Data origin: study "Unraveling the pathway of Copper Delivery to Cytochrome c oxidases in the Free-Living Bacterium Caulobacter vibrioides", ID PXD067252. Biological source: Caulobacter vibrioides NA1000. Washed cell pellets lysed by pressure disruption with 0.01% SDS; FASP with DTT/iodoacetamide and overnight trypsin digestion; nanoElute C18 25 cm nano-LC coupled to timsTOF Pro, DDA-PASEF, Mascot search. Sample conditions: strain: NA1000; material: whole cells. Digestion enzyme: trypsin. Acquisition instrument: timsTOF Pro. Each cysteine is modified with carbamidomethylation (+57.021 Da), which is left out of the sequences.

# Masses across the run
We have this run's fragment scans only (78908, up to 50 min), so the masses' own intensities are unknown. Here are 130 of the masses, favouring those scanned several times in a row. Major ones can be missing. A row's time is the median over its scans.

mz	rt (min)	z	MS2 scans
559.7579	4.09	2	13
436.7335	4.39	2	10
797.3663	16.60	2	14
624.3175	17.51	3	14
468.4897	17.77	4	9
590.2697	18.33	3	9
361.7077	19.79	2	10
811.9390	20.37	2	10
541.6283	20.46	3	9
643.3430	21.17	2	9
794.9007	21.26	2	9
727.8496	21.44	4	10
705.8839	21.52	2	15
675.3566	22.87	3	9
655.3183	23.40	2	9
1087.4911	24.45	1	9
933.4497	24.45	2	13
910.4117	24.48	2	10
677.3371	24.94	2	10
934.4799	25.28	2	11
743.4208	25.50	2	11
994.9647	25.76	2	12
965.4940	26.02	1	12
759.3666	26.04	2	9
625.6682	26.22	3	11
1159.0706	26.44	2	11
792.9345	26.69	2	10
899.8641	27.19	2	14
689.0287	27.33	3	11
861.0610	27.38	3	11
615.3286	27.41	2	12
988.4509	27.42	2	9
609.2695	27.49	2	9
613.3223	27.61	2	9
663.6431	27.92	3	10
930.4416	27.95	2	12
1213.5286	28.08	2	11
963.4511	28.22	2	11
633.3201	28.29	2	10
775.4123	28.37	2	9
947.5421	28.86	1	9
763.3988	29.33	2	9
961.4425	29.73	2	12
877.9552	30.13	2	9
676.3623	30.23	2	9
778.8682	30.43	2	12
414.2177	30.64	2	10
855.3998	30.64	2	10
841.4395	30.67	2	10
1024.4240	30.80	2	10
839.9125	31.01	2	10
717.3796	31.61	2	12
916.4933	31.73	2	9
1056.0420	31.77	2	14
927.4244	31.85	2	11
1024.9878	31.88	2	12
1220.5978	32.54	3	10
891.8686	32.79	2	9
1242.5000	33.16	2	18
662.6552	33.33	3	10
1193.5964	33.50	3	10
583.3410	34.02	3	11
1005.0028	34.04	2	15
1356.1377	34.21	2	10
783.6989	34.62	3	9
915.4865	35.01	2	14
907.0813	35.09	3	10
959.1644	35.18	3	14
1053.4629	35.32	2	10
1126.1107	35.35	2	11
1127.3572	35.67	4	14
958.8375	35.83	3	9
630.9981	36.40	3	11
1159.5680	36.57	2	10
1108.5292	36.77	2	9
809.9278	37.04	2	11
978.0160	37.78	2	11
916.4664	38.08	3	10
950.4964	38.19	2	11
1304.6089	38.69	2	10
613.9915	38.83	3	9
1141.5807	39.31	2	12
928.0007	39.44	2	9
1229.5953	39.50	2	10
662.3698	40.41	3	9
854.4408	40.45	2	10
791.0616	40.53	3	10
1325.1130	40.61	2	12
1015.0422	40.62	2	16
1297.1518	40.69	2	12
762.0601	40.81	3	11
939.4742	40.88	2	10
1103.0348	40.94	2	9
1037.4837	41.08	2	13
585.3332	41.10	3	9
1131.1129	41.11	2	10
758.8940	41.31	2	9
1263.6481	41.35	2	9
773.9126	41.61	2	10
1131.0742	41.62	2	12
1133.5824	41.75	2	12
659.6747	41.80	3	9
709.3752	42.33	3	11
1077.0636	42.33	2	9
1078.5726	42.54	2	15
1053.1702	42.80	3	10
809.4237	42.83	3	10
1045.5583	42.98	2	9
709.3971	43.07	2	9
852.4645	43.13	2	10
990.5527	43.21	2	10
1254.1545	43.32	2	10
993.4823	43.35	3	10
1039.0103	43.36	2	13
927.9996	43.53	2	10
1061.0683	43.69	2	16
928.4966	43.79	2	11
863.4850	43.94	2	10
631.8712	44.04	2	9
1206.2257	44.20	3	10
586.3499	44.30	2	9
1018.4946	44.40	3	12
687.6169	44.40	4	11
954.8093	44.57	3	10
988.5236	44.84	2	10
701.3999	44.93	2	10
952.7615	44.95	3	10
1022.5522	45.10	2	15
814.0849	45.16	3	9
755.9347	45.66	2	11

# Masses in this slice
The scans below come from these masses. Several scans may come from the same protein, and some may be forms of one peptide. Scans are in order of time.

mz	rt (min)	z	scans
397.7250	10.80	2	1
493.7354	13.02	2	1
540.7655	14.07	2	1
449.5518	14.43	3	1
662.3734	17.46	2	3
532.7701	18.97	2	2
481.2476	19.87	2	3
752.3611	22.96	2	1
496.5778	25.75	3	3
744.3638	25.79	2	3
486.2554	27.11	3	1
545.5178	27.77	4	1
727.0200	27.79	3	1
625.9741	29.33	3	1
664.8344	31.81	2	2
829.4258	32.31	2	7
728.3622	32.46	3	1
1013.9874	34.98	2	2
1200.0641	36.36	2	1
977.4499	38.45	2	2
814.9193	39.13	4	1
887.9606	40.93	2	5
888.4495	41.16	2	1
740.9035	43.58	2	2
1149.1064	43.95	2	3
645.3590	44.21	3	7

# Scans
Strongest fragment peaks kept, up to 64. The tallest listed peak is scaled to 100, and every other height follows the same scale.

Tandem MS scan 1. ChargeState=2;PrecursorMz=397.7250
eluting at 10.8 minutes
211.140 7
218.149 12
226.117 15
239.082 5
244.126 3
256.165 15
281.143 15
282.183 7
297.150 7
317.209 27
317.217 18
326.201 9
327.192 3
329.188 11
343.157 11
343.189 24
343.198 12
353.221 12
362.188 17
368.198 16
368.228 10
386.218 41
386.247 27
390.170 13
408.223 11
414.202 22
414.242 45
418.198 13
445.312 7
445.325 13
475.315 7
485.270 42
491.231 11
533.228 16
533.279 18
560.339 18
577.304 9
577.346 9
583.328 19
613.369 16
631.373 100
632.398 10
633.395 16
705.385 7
Peptide candidates:
* YADKVAK - 99%
From: 2-oxoacid ferredoxin oxidoreductase Vor (vor, A0A0H3CCR2)
Peak assignments: 218.149 y_2; 317.217 y_3; 343.198 int. DKV; 445.312 y_4; 560.339 y_5; 613.369 y_6-H2O; 631.373 y_6

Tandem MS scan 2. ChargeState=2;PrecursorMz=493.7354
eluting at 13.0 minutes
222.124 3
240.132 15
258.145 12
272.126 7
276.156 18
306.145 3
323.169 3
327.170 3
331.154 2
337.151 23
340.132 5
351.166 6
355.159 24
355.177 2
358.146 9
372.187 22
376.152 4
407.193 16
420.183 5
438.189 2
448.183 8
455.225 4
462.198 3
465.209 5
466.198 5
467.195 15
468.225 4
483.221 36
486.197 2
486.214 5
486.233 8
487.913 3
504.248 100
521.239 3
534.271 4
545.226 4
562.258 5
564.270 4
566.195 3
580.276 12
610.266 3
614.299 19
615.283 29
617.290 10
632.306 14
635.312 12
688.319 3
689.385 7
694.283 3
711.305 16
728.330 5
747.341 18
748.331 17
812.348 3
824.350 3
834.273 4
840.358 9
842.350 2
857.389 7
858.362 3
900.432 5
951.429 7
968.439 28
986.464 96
Peptide candidates:
* [Gln->pyro-Glu]-QKDQPMEK - 99%
From: 2-oxoacid ferredoxin oxidoreductase Vor (vor, A0A0H3CCR2)
Peak assignments: 222.124 b_2-H2O; 240.132 b_2; 258.145 y_2-H2O; 276.156 y_2; 327.170 a_3; 337.151 b_3-H2O; 340.132 int. PME-H2O; 355.159 b_3; 358.146 int. PME; 372.187 int. KDQ; 407.193 y_3; 455.225 a_4; 465.209 b_4-H2O; 466.198 b_4-NH3; 483.221 b_4; 486.233 y_4-H2O; 504.248 y_4; 562.258 b_5-H2O; 580.276 b_5; 614.299 y_5-H2O; 615.283 y_5-NH3; 632.306 y_5; 694.283 b_6-NH3; 711.305 b_6; 747.341 y_6; 840.358 b_7; 986.464 p

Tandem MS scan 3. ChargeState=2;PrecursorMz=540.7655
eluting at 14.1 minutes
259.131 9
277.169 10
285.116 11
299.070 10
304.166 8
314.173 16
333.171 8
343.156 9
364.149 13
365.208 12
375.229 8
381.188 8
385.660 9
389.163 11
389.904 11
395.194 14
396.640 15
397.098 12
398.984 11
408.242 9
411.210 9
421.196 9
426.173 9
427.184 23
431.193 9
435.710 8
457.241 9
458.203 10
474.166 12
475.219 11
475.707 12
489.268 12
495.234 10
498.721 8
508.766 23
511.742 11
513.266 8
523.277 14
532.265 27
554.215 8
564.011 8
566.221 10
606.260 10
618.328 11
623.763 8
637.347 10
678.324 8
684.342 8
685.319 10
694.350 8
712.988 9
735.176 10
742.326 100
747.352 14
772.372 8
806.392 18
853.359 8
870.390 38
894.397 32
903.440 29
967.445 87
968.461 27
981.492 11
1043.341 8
Peptide candidates:
* LPQGPHM[Oxidation]ER - 99%
From: 2-oxoacid ferredoxin oxidoreductase Vor (vor, A0A0H3CCR2)
Peak assignments: 304.166 y_2; 343.156 y_5++; 427.184 y_7-NH3++; 475.219 y_8-H2O++; 475.707 y_8-NH3++; 508.766 p-CH4SO++; 685.319 y_5; 742.326 y_6; 806.392 y_7-CH4SO; 853.359 y_7-NH3; 870.390 y_7; 903.440 y_8-CH4SO; 967.445 y_8

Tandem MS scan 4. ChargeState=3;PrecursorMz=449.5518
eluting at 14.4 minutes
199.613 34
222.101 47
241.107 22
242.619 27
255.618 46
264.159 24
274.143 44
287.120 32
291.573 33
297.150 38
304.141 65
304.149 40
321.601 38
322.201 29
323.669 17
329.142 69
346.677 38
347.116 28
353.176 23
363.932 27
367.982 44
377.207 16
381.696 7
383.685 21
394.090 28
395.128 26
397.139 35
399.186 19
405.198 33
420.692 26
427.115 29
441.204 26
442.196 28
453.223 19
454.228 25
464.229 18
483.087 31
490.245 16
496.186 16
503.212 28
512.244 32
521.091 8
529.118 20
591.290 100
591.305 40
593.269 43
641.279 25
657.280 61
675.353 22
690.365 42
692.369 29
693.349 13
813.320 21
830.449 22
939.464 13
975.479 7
Peptide candidates:
* M[Oxidation]RHSEVTLDDK - 99%
From: 2-oxoacid ferredoxin oxidoreductase Vor (vor, A0A0H3CCR2)
Peak assignments: 255.618 b_4-H2O++; 287.120 b_2-NH3; 304.141 b_2; 329.142 b_5++; 377.207 b_3-CH4SO; 420.692 b_7-NH3++; 441.204 b_3; 490.245 y_4; 591.305 y_5; 657.280 b_5; 690.365 y_6

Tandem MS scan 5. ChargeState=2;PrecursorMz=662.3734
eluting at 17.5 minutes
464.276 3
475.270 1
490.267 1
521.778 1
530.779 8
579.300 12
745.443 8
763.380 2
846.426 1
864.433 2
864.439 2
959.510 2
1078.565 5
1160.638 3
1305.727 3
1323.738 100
Peptide candidates:
* RVAHDPSTLTVK - 90%
From: 2-oxoacid ferredoxin oxidoreductase Vor (vor, A0A0H3CCR2)
Peak assignments: 464.276 b_4; 490.267 y_9-H2O++; 530.779 b_10-H2O++; 579.300 b_5; 745.443 y_7; 763.380 b_7; 846.426 b_8-H2O; 864.433 b_8; 959.510 b_9-H2O; 1078.565 b_10; 1323.738 p

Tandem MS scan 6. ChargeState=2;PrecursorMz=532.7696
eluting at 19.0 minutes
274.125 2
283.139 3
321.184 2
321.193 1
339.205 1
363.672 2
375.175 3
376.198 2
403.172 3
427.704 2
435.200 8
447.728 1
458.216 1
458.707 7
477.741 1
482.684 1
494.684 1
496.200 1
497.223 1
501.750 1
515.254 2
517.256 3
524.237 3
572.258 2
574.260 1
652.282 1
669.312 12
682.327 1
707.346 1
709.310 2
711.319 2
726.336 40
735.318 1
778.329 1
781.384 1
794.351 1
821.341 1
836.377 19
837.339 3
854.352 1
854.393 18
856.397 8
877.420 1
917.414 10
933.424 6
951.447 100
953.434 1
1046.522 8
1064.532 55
Against scan 3, this peptide measures about 15.99 Da lighter. Shifted by that mass: that scan's y_5 to 669.312, y_6 to 726.336, y_7 to 854.393, y_8 to 951.447.
Peptide candidates:
* LPQGPHMER - 99%
From: 2-oxoacid ferredoxin oxidoreductase Vor (vor, A0A0H3CCR2)
Peak assignments: 283.139 int. PQG; 321.193 b_3-H2O; 339.205 b_3; 363.672 y_6++; 427.704 y_7++; 435.200 y_3; 517.256 int. PQGPH; 572.258 y_4; 652.282 y_5-NH3; 669.312 y_5; 709.310 y_6-NH3; 726.336 y_6; 836.377 y_7-H2O; 854.393 y_7; 933.424 y_8-H2O; 951.447 y_8; 1064.532 p

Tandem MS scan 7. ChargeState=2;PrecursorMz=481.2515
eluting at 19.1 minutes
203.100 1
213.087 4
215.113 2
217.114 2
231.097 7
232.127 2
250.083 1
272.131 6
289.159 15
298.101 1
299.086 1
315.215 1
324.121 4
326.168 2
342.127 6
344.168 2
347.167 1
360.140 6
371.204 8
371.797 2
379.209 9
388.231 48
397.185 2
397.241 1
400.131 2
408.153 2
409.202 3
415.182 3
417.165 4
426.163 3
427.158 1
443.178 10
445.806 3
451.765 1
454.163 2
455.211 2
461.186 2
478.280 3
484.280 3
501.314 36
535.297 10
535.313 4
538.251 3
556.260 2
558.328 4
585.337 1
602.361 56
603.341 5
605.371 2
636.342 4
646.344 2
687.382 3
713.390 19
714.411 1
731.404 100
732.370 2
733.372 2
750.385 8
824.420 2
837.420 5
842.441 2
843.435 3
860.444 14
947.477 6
Peptide candidates:
* TEETIVGGR - 99%
From: 2-oxoacid ferredoxin oxidoreductase Vor (vor, A0A0H3CCR2)
Peak assignments: 203.100 a_2; 213.087 b_2-H2O; 215.113 y_2-NH3; 231.097 b_2; 272.131 y_3-NH3; 289.159 y_3; 342.127 b_3-H2O; 360.140 b_3; 371.204 y_4-NH3; 388.231 y_4; 443.178 b_4-H2O; 461.186 b_4; 501.314 y_5; 556.260 b_5-H2O; 585.337 y_6-NH3; 602.361 y_6; 713.390 y_7-H2O; 731.404 y_7; 842.441 y_8-H2O; 860.444 y_8

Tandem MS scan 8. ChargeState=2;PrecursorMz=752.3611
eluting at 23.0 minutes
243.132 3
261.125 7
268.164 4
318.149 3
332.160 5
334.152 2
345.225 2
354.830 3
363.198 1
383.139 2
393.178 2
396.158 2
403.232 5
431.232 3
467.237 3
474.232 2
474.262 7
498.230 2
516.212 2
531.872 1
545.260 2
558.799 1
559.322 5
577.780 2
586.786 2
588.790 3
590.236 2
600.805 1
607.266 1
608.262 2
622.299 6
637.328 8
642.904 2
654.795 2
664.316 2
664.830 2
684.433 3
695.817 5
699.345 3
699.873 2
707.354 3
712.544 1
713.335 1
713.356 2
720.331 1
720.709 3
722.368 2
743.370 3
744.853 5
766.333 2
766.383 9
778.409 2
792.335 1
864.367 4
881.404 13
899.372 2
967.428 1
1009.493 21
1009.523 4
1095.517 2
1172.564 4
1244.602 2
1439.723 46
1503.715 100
Peptide candidates:
* LM[Oxidation]AYKDEYEVAR - 99%
From: 2-oxoacid ferredoxin oxidoreductase Vor (vor, A0A0H3CCR2)
Peak assignments: 261.125 b_2; 268.164 b_3-CH4SO; 332.160 b_3; 345.225 y_3; 474.262 y_4; 559.322 b_5-CH4SO; 577.780 y_9-H2O++; 586.786 y_9++; 622.299 y_10++; 637.328 y_5; 695.817 y_11++; 720.331 b_6-H2O; 743.370 p-H2O++; 766.383 y_6; 864.367 y_7-NH3; 881.404 y_7; 1009.493 y_8; 1172.564 y_9; 1503.715 p

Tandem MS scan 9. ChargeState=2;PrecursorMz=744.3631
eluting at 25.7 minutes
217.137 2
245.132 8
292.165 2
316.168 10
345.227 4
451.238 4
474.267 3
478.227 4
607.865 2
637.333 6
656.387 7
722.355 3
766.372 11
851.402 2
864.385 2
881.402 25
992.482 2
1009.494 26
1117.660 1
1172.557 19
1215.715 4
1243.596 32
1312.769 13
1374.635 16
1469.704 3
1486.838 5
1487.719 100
Relative to scan 8, this peptide measures about 16.00 Da lighter. Shared peaks include scan 8's y_3, y_4, y_5, y_6, y_7, y_8 and y_9. Shifted by that mass: scan 8's b_2 to 245.132, b_3 to 316.168.
Peptide candidates:
* LMAYKDEYEVAR - 99%
From: 2-oxoacid ferredoxin oxidoreductase Vor (vor, A0A0H3CCR2)
Peak assignments: 217.137 a_2; 245.132 b_2; 292.165 int. YK; 316.168 b_3; 345.227 y_3; 474.267 y_4; 478.227 int. AYKD; 637.333 y_5; 722.355 b_6; 766.372 y_6; 851.402 b_7; 881.402 y_7; 1009.494 y_8; 1172.557 y_9; 1243.596 y_10; 1374.635 y_11; 1487.719 p

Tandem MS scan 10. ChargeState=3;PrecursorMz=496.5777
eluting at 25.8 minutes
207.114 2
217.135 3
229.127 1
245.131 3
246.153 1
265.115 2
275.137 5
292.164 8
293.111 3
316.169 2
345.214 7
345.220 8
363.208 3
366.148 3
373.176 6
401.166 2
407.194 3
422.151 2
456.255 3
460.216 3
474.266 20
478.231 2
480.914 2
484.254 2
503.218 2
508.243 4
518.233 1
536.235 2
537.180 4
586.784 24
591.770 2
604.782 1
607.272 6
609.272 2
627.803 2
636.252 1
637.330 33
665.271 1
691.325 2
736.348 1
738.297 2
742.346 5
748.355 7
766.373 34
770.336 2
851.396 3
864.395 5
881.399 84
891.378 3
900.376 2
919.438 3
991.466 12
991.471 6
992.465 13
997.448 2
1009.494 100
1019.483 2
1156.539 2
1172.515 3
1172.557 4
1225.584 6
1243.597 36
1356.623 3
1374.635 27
Same neutral mass as scan 9, at another charge and at about the same time. Shared peaks include scan 9's y_4, y_5, y_6, y_7, y_8, y_9, y_10 and y_11.
Peptide candidates:
* LMAYKDEYEVAR - 99%
From: 2-oxoacid ferredoxin oxidoreductase Vor (vor, A0A0H3CCR2)
Peak assignments: 217.135 a_2; 229.127 y_2-NH3; 245.131 b_2; 246.153 y_2; 292.164 int. YK; 293.111 int. EY; 316.169 b_3; 366.148 int. MAY; 407.194 int. YKD; 456.255 y_4-H2O; 474.266 y_4; 478.231 int. AYKD; 536.235 int. YKDE; 537.180 int. DEYE; 586.784 y_9++; 637.330 y_5; 748.355 y_6-H2O; 766.373 y_6; 851.396 b_7; 881.399 y_7; 992.465 y_8-NH3; 1009.494 y_8; 1172.557 y_9; 1225.584 y_10-H2O; 1243.597 y_10; 1356.623 y_11-H2O; 1374.635 y_11

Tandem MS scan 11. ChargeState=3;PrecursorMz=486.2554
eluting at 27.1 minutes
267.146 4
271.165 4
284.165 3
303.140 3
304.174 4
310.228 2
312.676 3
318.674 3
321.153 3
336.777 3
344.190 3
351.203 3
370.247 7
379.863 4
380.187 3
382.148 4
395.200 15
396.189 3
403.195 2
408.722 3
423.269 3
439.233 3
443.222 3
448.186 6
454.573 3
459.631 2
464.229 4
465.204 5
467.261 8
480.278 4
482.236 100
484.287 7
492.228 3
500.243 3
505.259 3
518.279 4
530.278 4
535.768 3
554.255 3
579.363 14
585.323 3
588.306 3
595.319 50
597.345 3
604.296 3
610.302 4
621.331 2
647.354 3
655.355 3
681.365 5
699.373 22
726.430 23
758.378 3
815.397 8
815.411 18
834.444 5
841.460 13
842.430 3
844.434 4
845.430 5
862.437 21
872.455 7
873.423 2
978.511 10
Peptide candidates:
* KAGLNTGGYLSGYR - 99%
From: 2-oxoacid ferredoxin oxidoreductase Vor (vor, A0A0H3CCR2)
Peak assignments: 284.165 b_6-H2O++; 312.676 b_7-H2O++; 321.153 y_2-NH3; 370.247 b_4; 395.200 y_3; 464.229 y_4-H2O; 465.204 y_4-NH3; 467.261 b_5-NH3; 482.236 y_4; 484.287 b_5; 595.319 y_5; 681.365 b_8-H2O; 699.373 b_8; 758.378 y_6; 815.411 y_7; 834.444 a_9; 844.434 b_9-H2O; 845.430 b_9-NH3; 862.437 b_9

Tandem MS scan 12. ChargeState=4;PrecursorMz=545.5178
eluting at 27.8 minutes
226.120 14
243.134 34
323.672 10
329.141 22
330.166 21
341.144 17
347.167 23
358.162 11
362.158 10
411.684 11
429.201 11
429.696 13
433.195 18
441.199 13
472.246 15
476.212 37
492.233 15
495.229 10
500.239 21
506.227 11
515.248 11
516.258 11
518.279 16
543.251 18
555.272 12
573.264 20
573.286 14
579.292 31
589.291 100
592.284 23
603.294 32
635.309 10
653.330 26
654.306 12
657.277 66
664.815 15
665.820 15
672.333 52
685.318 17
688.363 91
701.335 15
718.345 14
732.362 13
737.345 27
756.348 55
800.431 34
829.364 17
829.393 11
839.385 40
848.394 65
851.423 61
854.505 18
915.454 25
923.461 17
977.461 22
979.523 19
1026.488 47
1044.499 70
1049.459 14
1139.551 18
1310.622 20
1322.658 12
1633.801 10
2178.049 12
Relative to scan 4, this peptide measures about 832.41 Da heavier. Shared peaks include scan 4's b_3, b_5 and b_5++. Moved by the same mass: scan 4's y_4 to 1322.658 (y_11 here).
Peptide candidates:
* M[Oxidation]RHSEVTLDDKYVLEDGR - 99%
From: 2-oxoacid ferredoxin oxidoreductase Vor (vor, A0A0H3CCR2)
Peak assignments: 243.134 int. LE; 329.141 b_5++; 330.166 int. EVT; 347.167 y_3; 358.162 int. LED; 429.201 b_7++; 441.199 b_3; 476.212 y_4; 543.251 b_9++; 589.291 y_5; 653.330 y_11-NH3++; 657.277 b_5; 664.815 b_11++; 688.363 y_6; 737.345 b_12-H2O++; 756.348 b_6; 839.385 b_7-H2O; 851.423 y_7; 979.523 y_8; 1310.622 b_11-H2O; 1322.658 y_11; 1633.801 y_14-H2O

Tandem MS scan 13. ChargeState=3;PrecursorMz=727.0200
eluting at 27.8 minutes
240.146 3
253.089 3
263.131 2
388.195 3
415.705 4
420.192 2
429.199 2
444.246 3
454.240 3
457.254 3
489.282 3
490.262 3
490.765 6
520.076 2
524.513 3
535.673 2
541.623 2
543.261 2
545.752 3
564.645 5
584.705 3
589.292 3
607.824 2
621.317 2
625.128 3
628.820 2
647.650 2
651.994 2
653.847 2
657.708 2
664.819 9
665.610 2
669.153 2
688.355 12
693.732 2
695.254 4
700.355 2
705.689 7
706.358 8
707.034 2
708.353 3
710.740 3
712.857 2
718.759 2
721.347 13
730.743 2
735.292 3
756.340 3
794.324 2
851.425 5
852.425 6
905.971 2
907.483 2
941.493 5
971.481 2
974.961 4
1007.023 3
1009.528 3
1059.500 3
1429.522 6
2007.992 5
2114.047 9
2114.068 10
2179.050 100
The same neutral mass as scan 12, at another charge and at about the same time. The peaks in common include that scan's b_6, b_7++, b_9++, b_11++, y_5, y_6 and y_7.
Peptide candidates:
* M[Oxidation]RHSEVTLDDKYVLEDGR - 90%
From: 2-oxoacid ferredoxin oxidoreductase Vor (vor, A0A0H3CCR2)
Peak assignments: 240.146 b_2-CH4SO; 420.192 b_7-H2O++; 429.199 b_7++; 490.262 y_8++; 543.261 b_9++; 589.292 y_5; 664.819 b_11++; 688.355 y_6; 705.689 p-CH4SO+++; 721.347 p-NH3+++; 756.340 b_6; 851.425 y_7; 852.425 b_14++; 2179.050 p

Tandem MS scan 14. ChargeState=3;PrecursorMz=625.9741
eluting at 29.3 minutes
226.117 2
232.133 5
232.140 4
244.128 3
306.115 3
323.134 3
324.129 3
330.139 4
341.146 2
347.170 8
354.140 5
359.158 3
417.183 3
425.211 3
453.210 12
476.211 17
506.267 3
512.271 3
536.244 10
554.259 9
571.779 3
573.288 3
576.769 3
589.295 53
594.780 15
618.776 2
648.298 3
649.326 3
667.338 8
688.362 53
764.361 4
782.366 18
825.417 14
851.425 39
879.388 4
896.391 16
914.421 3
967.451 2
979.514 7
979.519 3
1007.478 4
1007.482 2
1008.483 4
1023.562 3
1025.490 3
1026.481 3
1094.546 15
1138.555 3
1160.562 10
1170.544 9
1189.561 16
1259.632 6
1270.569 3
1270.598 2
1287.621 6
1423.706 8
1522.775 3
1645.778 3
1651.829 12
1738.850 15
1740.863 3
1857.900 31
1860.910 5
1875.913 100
Relative to scan 13, the neutral mass is about 303.14 Da lighter. Recurring here: scan 13's y_5, y_6 and y_7. Shifted by that mass: that scan's b_6 to 453.210 (b_4 here).
Peptide candidates:
* HSEVTLDDKYVLEDGR - 99%
From: 2-oxoacid ferredoxin oxidoreductase Vor (vor, A0A0H3CCR2)
Peak assignments: 232.140 y_2; 244.128 int. DK; 330.139 y_3-NH3; 347.170 y_3; 354.140 b_3; 359.158 int. DDK; 453.210 b_4; 476.211 y_4; 536.244 b_5-H2O; 554.259 b_5; 589.295 y_5; 594.780 b_10++; 649.326 b_6-H2O; 667.338 b_6; 688.362 y_6; 764.361 b_7-H2O; 782.366 b_7; 851.425 y_7; 879.388 b_8-H2O; 979.519 y_8; 1007.478 b_9-H2O; 1008.483 b_9-H2O isotope; 1025.490 b_9; 1094.546 y_9; 1170.544 b_10-H2O; 1259.632 a_11; 1270.598 b_11-NH3; 1287.621 b_11; 1423.706 y_12; 1522.775 y_13; 1651.829 y_14; 1738.850 y_15; 1875.913 p

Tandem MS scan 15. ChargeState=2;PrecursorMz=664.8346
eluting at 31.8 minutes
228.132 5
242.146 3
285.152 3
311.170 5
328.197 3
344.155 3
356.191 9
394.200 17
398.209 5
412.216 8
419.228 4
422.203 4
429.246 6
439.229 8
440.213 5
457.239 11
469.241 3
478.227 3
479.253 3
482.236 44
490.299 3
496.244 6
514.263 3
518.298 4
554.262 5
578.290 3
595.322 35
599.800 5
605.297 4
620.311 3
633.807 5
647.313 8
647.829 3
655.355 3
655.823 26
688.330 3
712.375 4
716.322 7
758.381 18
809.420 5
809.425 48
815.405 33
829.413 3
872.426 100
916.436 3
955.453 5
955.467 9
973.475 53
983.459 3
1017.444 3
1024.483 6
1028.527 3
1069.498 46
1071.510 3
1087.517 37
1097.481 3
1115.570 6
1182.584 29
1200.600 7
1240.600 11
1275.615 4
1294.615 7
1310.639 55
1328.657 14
Compared with scan 11, this peptide measures about 128.09 Da lighter. Recurring here: that scan's y_4, y_5, y_6 and y_7. Moved by the same mass: scan 11's b_5 to 356.191 (b_4 here).
Peptide candidates:
* AGLNTGGYLSGYR - 99%
From: 2-oxoacid ferredoxin oxidoreductase Vor (vor, A0A0H3CCR2)
Peak assignments: 242.146 b_3; 328.197 a_4; 356.191 b_4; 429.246 a_5; 439.229 b_5-H2O; 440.213 b_5-NH3; 457.239 b_5; 482.236 y_4; 514.263 b_6; 554.262 b_7-NH3; 578.290 y_5-NH3; 595.322 y_5; 620.311 y_12-H2O++; 655.823 p-H2O++; 758.381 y_6; 815.405 y_7; 829.413 b_9-H2O; 872.426 y_8; 955.467 y_9-H2O; 973.475 y_9; 1069.498 y_10-H2O; 1087.517 y_10; 1182.584 y_11-H2O; 1200.600 y_11; 1240.600 y_12-NH3; 1328.657 p
Likely co-fragmented peptide: LVSAFPGPATPNR (2+), giving 518.298 b_5; 655.355 y_6; 712.375 y_7; 809.425 y_8

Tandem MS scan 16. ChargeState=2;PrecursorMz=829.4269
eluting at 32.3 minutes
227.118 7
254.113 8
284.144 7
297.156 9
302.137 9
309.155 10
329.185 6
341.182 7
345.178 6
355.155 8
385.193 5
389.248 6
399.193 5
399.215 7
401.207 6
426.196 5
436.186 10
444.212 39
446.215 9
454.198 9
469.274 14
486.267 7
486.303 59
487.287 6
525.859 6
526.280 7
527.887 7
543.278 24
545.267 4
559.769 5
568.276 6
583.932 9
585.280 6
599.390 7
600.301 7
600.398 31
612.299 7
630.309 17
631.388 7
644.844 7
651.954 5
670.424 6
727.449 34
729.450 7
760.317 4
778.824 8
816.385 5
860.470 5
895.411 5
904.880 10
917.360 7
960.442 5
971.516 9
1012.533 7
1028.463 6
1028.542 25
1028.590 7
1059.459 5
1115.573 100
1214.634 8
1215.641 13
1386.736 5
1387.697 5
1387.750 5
Peptide candidates:
* AAETAVSGEDGALPLTR - 99%
From: 2-oxoacid ferredoxin oxidoreductase Vor (vor, A0A0H3CCR2)
Peak assignments: 254.113 b_3-H2O; 302.137 int. AET; 389.248 y_3; 426.196 b_5-H2O; 444.212 b_5; 469.274 y_4-NH3; 486.267 y_9++; 486.303 y_4; 543.278 b_6; 599.390 y_5; 612.299 b_7-H2O; 630.309 b_7; 670.424 y_6; 727.449 y_7; 816.385 b_9; 971.516 y_9; 1028.542 y_10; 1059.459 b_12; 1115.573 y_11; 1214.634 y_12; 1386.736 y_14; 1387.750 y_14 isotope

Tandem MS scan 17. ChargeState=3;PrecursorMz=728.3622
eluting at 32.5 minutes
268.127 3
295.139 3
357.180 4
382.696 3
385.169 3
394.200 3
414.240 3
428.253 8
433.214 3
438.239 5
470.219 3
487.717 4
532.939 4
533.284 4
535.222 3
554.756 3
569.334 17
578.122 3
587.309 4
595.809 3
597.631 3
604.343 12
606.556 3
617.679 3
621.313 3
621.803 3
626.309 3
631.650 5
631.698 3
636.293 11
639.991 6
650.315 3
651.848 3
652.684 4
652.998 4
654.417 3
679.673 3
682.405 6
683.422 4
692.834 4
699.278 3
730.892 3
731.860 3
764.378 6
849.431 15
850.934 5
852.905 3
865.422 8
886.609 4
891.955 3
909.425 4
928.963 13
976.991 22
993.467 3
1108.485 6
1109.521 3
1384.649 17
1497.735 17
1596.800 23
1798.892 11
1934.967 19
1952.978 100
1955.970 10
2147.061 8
Peptide candidates:
* ETPGTTVLLYDQTCATEKR - 99%
From: 2-oxoacid ferredoxin oxidoreductase Vor (vor, A0A0H3CCR2)
Peak assignments: 382.696 y_6++; 385.169 b_4; 414.240 y_3-H2O; 433.214 y_7++; 554.756 y_9++; 569.334 int. PGTTVL; 587.309 y_5-NH3; 604.343 y_5; 636.293 y_10++; 692.834 y_11++; 764.378 y_6; 849.431 y_14++; 865.422 y_7; 976.991 y_17++; 993.467 y_8; 1108.485 y_9; 1384.649 y_11; 1497.735 y_12; 1596.800 y_13; 1798.892 y_15; 1934.967 y_17-H2O; 1952.978 y_17

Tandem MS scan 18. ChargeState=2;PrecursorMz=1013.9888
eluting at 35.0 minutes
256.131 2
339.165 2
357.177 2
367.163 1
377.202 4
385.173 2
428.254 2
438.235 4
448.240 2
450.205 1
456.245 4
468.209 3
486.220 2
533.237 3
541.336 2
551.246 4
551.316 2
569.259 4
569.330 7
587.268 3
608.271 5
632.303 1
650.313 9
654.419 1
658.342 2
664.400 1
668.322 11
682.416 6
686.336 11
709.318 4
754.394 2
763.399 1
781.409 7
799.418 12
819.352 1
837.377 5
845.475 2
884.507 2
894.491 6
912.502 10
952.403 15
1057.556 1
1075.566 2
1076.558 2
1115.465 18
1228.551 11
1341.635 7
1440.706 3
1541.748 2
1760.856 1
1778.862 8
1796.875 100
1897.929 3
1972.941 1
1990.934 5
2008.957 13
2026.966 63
Relative to scan 17, this peptide measures about 156.10 Da lighter. The peaks in common include that scan's b_4. Moved by the same mass: that scan's y_5 to 448.240 (y_4 here), y_6 to 608.271 (y_5 here), y_7 to 709.318 (y_6 here), y_8 to 837.377 (y_7 here), y_9 to 952.403 (y_8 here).
Peptide candidates:
* ETPGTTVLLYDQTCATEK - 99%
From: 2-oxoacid ferredoxin oxidoreductase Vor (vor, A0A0H3CCR2)
Peak assignments: 256.131 int. TPG; 357.177 a_4; 367.163 b_4-H2O; 377.202 y_3; 385.173 b_4; 448.240 y_4; 456.245 int. PGTTV; 468.209 b_5-H2O; 486.220 b_5; 569.259 b_6-H2O; 569.330 int. PGTTVL; 587.268 b_6; 608.271 y_5; 658.342 a_7; 668.322 b_7-H2O; 686.336 b_7; 709.318 y_6; 781.409 b_8-H2O; 799.418 b_8; 837.377 y_7; 884.507 a_9; 894.491 b_9-H2O; 912.502 b_9; 952.403 y_8; 1057.556 b_10-H2O; 1075.566 b_10; 1115.465 y_9; 1228.551 y_10; 1341.635 y_11; 1440.706 y_12; 1541.748 y_13; 1778.862 y_16-H2O; 1796.875 y_16; 1897.929 y_17; 2026.966 p

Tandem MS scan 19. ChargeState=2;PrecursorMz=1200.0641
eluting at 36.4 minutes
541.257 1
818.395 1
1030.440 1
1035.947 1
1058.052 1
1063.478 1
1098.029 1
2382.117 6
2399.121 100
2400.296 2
Peptide candidates:
* HANFAGTFPTGGVLAVAGDDHGCK - 60%
* something unlisted - 40%
From: 2-oxoacid ferredoxin oxidoreductase Vor (vor, A0A0H3CCR2), if the peptide is right
Peak assignments: 541.257 b_5; 2399.121 p

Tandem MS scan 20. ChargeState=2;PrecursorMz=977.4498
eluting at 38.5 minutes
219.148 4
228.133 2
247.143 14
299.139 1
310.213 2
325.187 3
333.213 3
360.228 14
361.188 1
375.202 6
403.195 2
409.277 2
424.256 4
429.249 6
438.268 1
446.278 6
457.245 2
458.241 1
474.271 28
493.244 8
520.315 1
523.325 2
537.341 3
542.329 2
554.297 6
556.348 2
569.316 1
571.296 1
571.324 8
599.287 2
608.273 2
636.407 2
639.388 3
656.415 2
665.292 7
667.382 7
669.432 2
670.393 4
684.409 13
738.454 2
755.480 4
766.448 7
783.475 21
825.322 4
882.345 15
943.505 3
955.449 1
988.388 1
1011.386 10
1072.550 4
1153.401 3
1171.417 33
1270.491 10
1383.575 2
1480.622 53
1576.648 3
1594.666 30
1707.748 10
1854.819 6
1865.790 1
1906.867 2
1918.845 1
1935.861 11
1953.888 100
Peptide candidates:
* VFINPLVCEGCGDCSVK - 99%
From: 2-oxoacid ferredoxin oxidoreductase Vor (vor, A0A0H3CCR2)
Peak assignments: 219.148 a_2; 228.133 int. IN; 247.143 b_2; 310.213 int. PLV; 325.187 int. INP; 333.213 y_3; 360.228 b_3; 375.202 int. FIN; 424.256 int. NPLV; 438.268 int. INPL; 446.278 a_4; 457.245 b_4-NH3; 474.271 b_4; 493.244 y_4; 554.297 b_5-NH3; 571.324 b_5; 599.287 int. PLVCE; 608.273 y_5; 656.415 a_6; 665.292 y_6; 667.382 b_6-NH3; 684.409 b_6; 755.480 a_7; 766.448 b_7-NH3; 783.475 b_7; 825.322 y_7; 882.345 y_8; 943.505 b_8; 1011.386 y_9; 1072.550 b_9; 1153.401 y_10-H2O; 1171.417 y_10; 1270.491 y_11; 1383.575 y_12; 1480.622 y_13; 1576.648 y_14-H2O; 1594.666 y_14; 1707.748 y_15; 1854.819 y_16; 1953.888 p

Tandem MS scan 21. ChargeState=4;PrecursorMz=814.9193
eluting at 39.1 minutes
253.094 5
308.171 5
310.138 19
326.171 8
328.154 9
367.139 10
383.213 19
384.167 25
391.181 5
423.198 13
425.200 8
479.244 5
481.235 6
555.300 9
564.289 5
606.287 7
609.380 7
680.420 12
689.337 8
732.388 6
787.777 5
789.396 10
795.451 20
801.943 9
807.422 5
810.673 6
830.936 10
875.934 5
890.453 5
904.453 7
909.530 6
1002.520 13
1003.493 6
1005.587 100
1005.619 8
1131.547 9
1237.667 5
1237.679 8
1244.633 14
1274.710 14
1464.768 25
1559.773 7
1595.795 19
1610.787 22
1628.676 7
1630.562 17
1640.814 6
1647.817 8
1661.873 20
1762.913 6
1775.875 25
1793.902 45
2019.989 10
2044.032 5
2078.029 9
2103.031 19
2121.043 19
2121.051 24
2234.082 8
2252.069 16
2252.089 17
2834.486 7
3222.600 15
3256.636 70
Peptide candidates:
* VAHDPSTLTVKEDTTPTPETMPLDALIAHR - 90%
From: 2-oxoacid ferredoxin oxidoreductase Vor (vor, A0A0H3CCR2)
Peak assignments: 253.094 int. HD; 308.171 b_3; 326.171 int. PLD; 383.213 y_3; 423.198 b_4; 425.200 int. PTPE; 609.380 y_5; 680.420 y_6; 732.388 y_13++; 789.396 b_15-H2O++; 795.451 y_7; 810.673 p-NH3++++; 904.453 b_9-H2O; 1005.587 y_9; 1237.667 y_11; 1595.795 b_15; 1661.873 y_15; 1762.913 y_16; 1775.875 b_17-H2O; 1793.902 b_17; 2019.989 b_19; 2103.031 b_20-H2O; 2121.043 b_20; 2234.082 b_21-H2O; 2252.069 b_21; 2834.486 y_26; 3256.636 p

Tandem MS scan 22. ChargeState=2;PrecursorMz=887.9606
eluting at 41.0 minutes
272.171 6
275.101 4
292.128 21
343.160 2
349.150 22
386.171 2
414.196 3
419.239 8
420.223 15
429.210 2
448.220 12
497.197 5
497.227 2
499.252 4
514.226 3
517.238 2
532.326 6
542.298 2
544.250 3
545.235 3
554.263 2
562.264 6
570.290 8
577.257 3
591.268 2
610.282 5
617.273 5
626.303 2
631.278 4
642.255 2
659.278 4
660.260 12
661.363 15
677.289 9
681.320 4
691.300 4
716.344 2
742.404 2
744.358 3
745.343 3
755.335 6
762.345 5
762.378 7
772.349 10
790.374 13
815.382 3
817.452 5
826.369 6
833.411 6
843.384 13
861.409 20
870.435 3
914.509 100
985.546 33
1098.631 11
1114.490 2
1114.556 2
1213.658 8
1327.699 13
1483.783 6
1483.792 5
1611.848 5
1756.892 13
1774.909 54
Peptide candidates:
* YQGVNDLAPGVEIFPR - 99%
From: 2-oxoacid ferredoxin oxidoreductase Vor (vor, A0A0H3CCR2)
Peak assignments: 272.171 y_2; 275.101 b_2-NH3; 292.128 b_2; 343.160 int. NDL; 349.150 b_3; 414.196 int. NDLA; 419.239 y_3; 420.223 a_4; 448.220 b_4; 532.326 y_4; 544.250 b_5-H2O; 545.235 b_5-NH3; 562.264 b_5; 659.278 b_6-H2O; 660.260 b_6-NH3; 661.363 y_5; 677.289 b_6; 742.404 y_14++; 762.378 a_7; 790.374 b_7; 817.452 y_7; 833.411 a_8; 861.409 b_8; 914.509 y_8; 985.546 y_9; 1098.631 y_10; 1114.556 b_11; 1213.658 y_11; 1327.699 y_12; 1483.792 y_14; 1611.848 y_15; 1774.909 p

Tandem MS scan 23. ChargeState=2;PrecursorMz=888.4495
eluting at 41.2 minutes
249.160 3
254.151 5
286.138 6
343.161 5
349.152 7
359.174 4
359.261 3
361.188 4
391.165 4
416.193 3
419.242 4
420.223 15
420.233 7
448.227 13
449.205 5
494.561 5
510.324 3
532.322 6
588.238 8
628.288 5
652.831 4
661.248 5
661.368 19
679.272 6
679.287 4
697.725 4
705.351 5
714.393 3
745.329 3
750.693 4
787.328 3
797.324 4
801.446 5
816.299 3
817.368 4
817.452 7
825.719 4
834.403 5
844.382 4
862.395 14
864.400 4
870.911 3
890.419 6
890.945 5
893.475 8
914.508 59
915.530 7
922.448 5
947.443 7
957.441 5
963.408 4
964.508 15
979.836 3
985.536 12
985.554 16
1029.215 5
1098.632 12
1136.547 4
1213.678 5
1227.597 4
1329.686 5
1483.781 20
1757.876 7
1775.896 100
Relative to scan 22, this peptide measures about 0.98 Da heavier. The peaks in common include scan 22's y_4, y_5, y_7, y_8, y_9, y_10, y_11 and y_14. Moved by the same mass: that scan's b_4 to 449.205, b_8 to 862.395.
Peptide candidates:
* YQ[Deamidated]GVNDLAPGVEIFPR - 85%
* YQGVN[Deamidated]DLAPGVEIFPR - 10%
These differ only in where the modification sits.
From: 2-oxoacid ferredoxin oxidoreductase Vor (vor, A0A0H3CCR2)
Peak assignments, taking the likeliest candidate: 254.151 int. PGV; 286.138 int. Q[Deamidated]GV; 343.161 int. NDL; 419.242 y_3; 449.205 b_4; 532.322 y_4; 661.248 b_6-NH3; 661.368 y_5; 817.452 y_7; 834.403 a_8; 844.382 b_8-H2O; 862.395 b_8; 914.508 y_8; 985.554 y_9; 1098.632 y_10; 1213.678 y_11; 1483.781 y_14; 1775.896 p

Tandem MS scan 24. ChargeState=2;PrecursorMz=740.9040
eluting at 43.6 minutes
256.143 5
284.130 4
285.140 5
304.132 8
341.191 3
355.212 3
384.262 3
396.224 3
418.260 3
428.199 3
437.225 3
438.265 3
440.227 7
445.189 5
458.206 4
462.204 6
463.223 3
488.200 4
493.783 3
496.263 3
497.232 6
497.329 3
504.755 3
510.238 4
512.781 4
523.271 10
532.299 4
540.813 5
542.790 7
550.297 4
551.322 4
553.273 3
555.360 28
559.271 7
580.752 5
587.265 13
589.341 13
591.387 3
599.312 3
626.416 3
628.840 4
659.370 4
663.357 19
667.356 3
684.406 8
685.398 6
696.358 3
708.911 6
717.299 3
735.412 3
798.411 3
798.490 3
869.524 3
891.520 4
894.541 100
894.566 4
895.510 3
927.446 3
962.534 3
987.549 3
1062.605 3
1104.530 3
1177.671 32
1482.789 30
Peptide candidates:
* VGM[Oxidation]PWPLEPLGLR - 90%
From: 2-oxoacid ferredoxin oxidoreductase Vor (vor, A0A0H3CCR2)
Peak assignments: 304.132 b_3; 488.200 int. GM[Oxidation]PW; 532.299 y_9-NH3++; 540.813 y_9++; 555.360 y_5; 559.271 a_5; 587.265 b_5; 589.341 y_10++; 684.406 y_6; 894.541 y_8; 1062.605 y_9-H2O; 1177.671 y_10

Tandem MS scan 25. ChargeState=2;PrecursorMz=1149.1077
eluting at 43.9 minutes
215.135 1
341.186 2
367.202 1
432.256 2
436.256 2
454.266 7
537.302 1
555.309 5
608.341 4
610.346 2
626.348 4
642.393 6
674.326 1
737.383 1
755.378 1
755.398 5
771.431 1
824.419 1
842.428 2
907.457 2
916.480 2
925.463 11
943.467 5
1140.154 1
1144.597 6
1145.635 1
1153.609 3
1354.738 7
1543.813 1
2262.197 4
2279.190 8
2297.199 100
Peptide candidates:
* TPAALTAESTPLPEFEPLTGVR - 99%
From: 2-oxoacid ferredoxin oxidoreductase Vor (vor, A0A0H3CCR2)
Peak assignments: 341.186 b_4; 432.256 y_4; 436.256 b_5-H2O; 454.266 b_5; 537.302 b_6-H2O; 555.309 b_6; 608.341 b_7-H2O; 626.348 b_7; 642.393 y_6; 737.383 b_8-H2O; 755.398 b_8; 771.431 y_7; 824.419 b_9-H2O; 842.428 b_9; 925.463 b_10-H2O; 943.467 b_10; 1144.597 y_10; 1153.609 b_12; 1354.738 y_12; 2297.199 p

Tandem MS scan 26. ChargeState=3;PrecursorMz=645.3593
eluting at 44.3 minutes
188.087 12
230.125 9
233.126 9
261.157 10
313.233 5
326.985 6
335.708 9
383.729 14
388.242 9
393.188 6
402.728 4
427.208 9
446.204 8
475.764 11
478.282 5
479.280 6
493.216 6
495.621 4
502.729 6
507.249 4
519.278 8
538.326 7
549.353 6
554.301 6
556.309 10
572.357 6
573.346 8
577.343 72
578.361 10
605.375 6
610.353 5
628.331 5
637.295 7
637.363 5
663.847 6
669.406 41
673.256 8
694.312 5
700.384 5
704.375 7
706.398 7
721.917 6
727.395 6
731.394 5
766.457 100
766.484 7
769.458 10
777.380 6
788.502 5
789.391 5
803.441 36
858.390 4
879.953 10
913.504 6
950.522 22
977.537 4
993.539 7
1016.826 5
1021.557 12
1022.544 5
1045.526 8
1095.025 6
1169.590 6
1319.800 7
Peptide candidates:
* HQIVVPEFAFPPGGLGIR - 90%
From: 2-oxoacid ferredoxin oxidoreductase Vor (vor, A0A0H3CCR2)
Peak assignments: 383.729 y_8++; 475.764 b_8++; 478.282 b_4; 549.353 a_5; 572.357 y_6; 577.343 b_5; 669.406 y_7; 766.457 y_8; 803.441 b_7; 950.522 b_8; 1021.557 b_9

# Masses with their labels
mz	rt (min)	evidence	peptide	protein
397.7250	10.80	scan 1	YADKVAK	vor
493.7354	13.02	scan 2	[Gln->pyro-Glu]-QKDQPMEK	vor
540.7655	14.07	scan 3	LPQGPHM[Oxidation]ER	vor
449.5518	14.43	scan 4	M[Oxidation]RHSEVTLDDK	vor
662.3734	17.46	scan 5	RVAHDPSTLTVK	vor
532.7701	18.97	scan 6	LPQGPHMER	vor
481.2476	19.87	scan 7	TEETIVGGR	vor
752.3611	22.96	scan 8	LM[Oxidation]AYKDEYEVAR	vor
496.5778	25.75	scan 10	LMAYKDEYEVAR	vor
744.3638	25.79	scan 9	LMAYKDEYEVAR	vor
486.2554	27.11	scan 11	KAGLNTGGYLSGYR	vor
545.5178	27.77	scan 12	M[Oxidation]RHSEVTLDDKYVLEDGR	vor
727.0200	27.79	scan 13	M[Oxidation]RHSEVTLDDKYVLEDGR	vor
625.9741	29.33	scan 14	HSEVTLDDKYVLEDGR	vor
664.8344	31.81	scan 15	AGLNTGGYLSGYR	vor
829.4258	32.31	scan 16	AAETAVSGEDGALPLTR	vor
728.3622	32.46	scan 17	ETPGTTVLLYDQTCATEKR	vor
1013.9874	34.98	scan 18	ETPGTTVLLYDQTCATEK	vor
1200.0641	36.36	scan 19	HANFAGTFPTGGVLAVAGDDHGCK (uncertain)	vor, if the peptide is right
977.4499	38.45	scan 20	VFINPLVCEGCGDCSVK	vor
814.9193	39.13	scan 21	VAHDPSTLTVKEDTTPTPETMPLDALIAHR	vor
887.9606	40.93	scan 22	YQGVNDLAPGVEIFPR	vor
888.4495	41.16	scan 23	YQ[Deamidated]GVNDLAPGVEIFPR (site uncertain)	vor
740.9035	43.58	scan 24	VGM[Oxidation]PWPLEPLGLR	vor
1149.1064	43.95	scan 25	TPAALTAESTPLPEFEPLTGVR	vor
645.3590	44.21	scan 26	HQIVVPEFAFPPGGLGIR	vor

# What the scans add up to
- Scans 1, 2, 3, 4, 5, 6, 7, 8, 9, 10, 11, 12, 13, 14, 15, 16, 17, 18, 20, 21, 22, 23, 24, 25 and 26: 20 peptides of 2-oxoacid ferredoxin oxidoreductase Vor (vor, A0A0H3CCR2). These scans cover residues 1-18, 40-53, 219-244, 318-330, 399-407, 571-586, 598-616, 631-647, 699-720, 774-782, 914-944, 960-966, 969-985 and 994-1005 of its 1146 residues. Scan 19 may belong here too.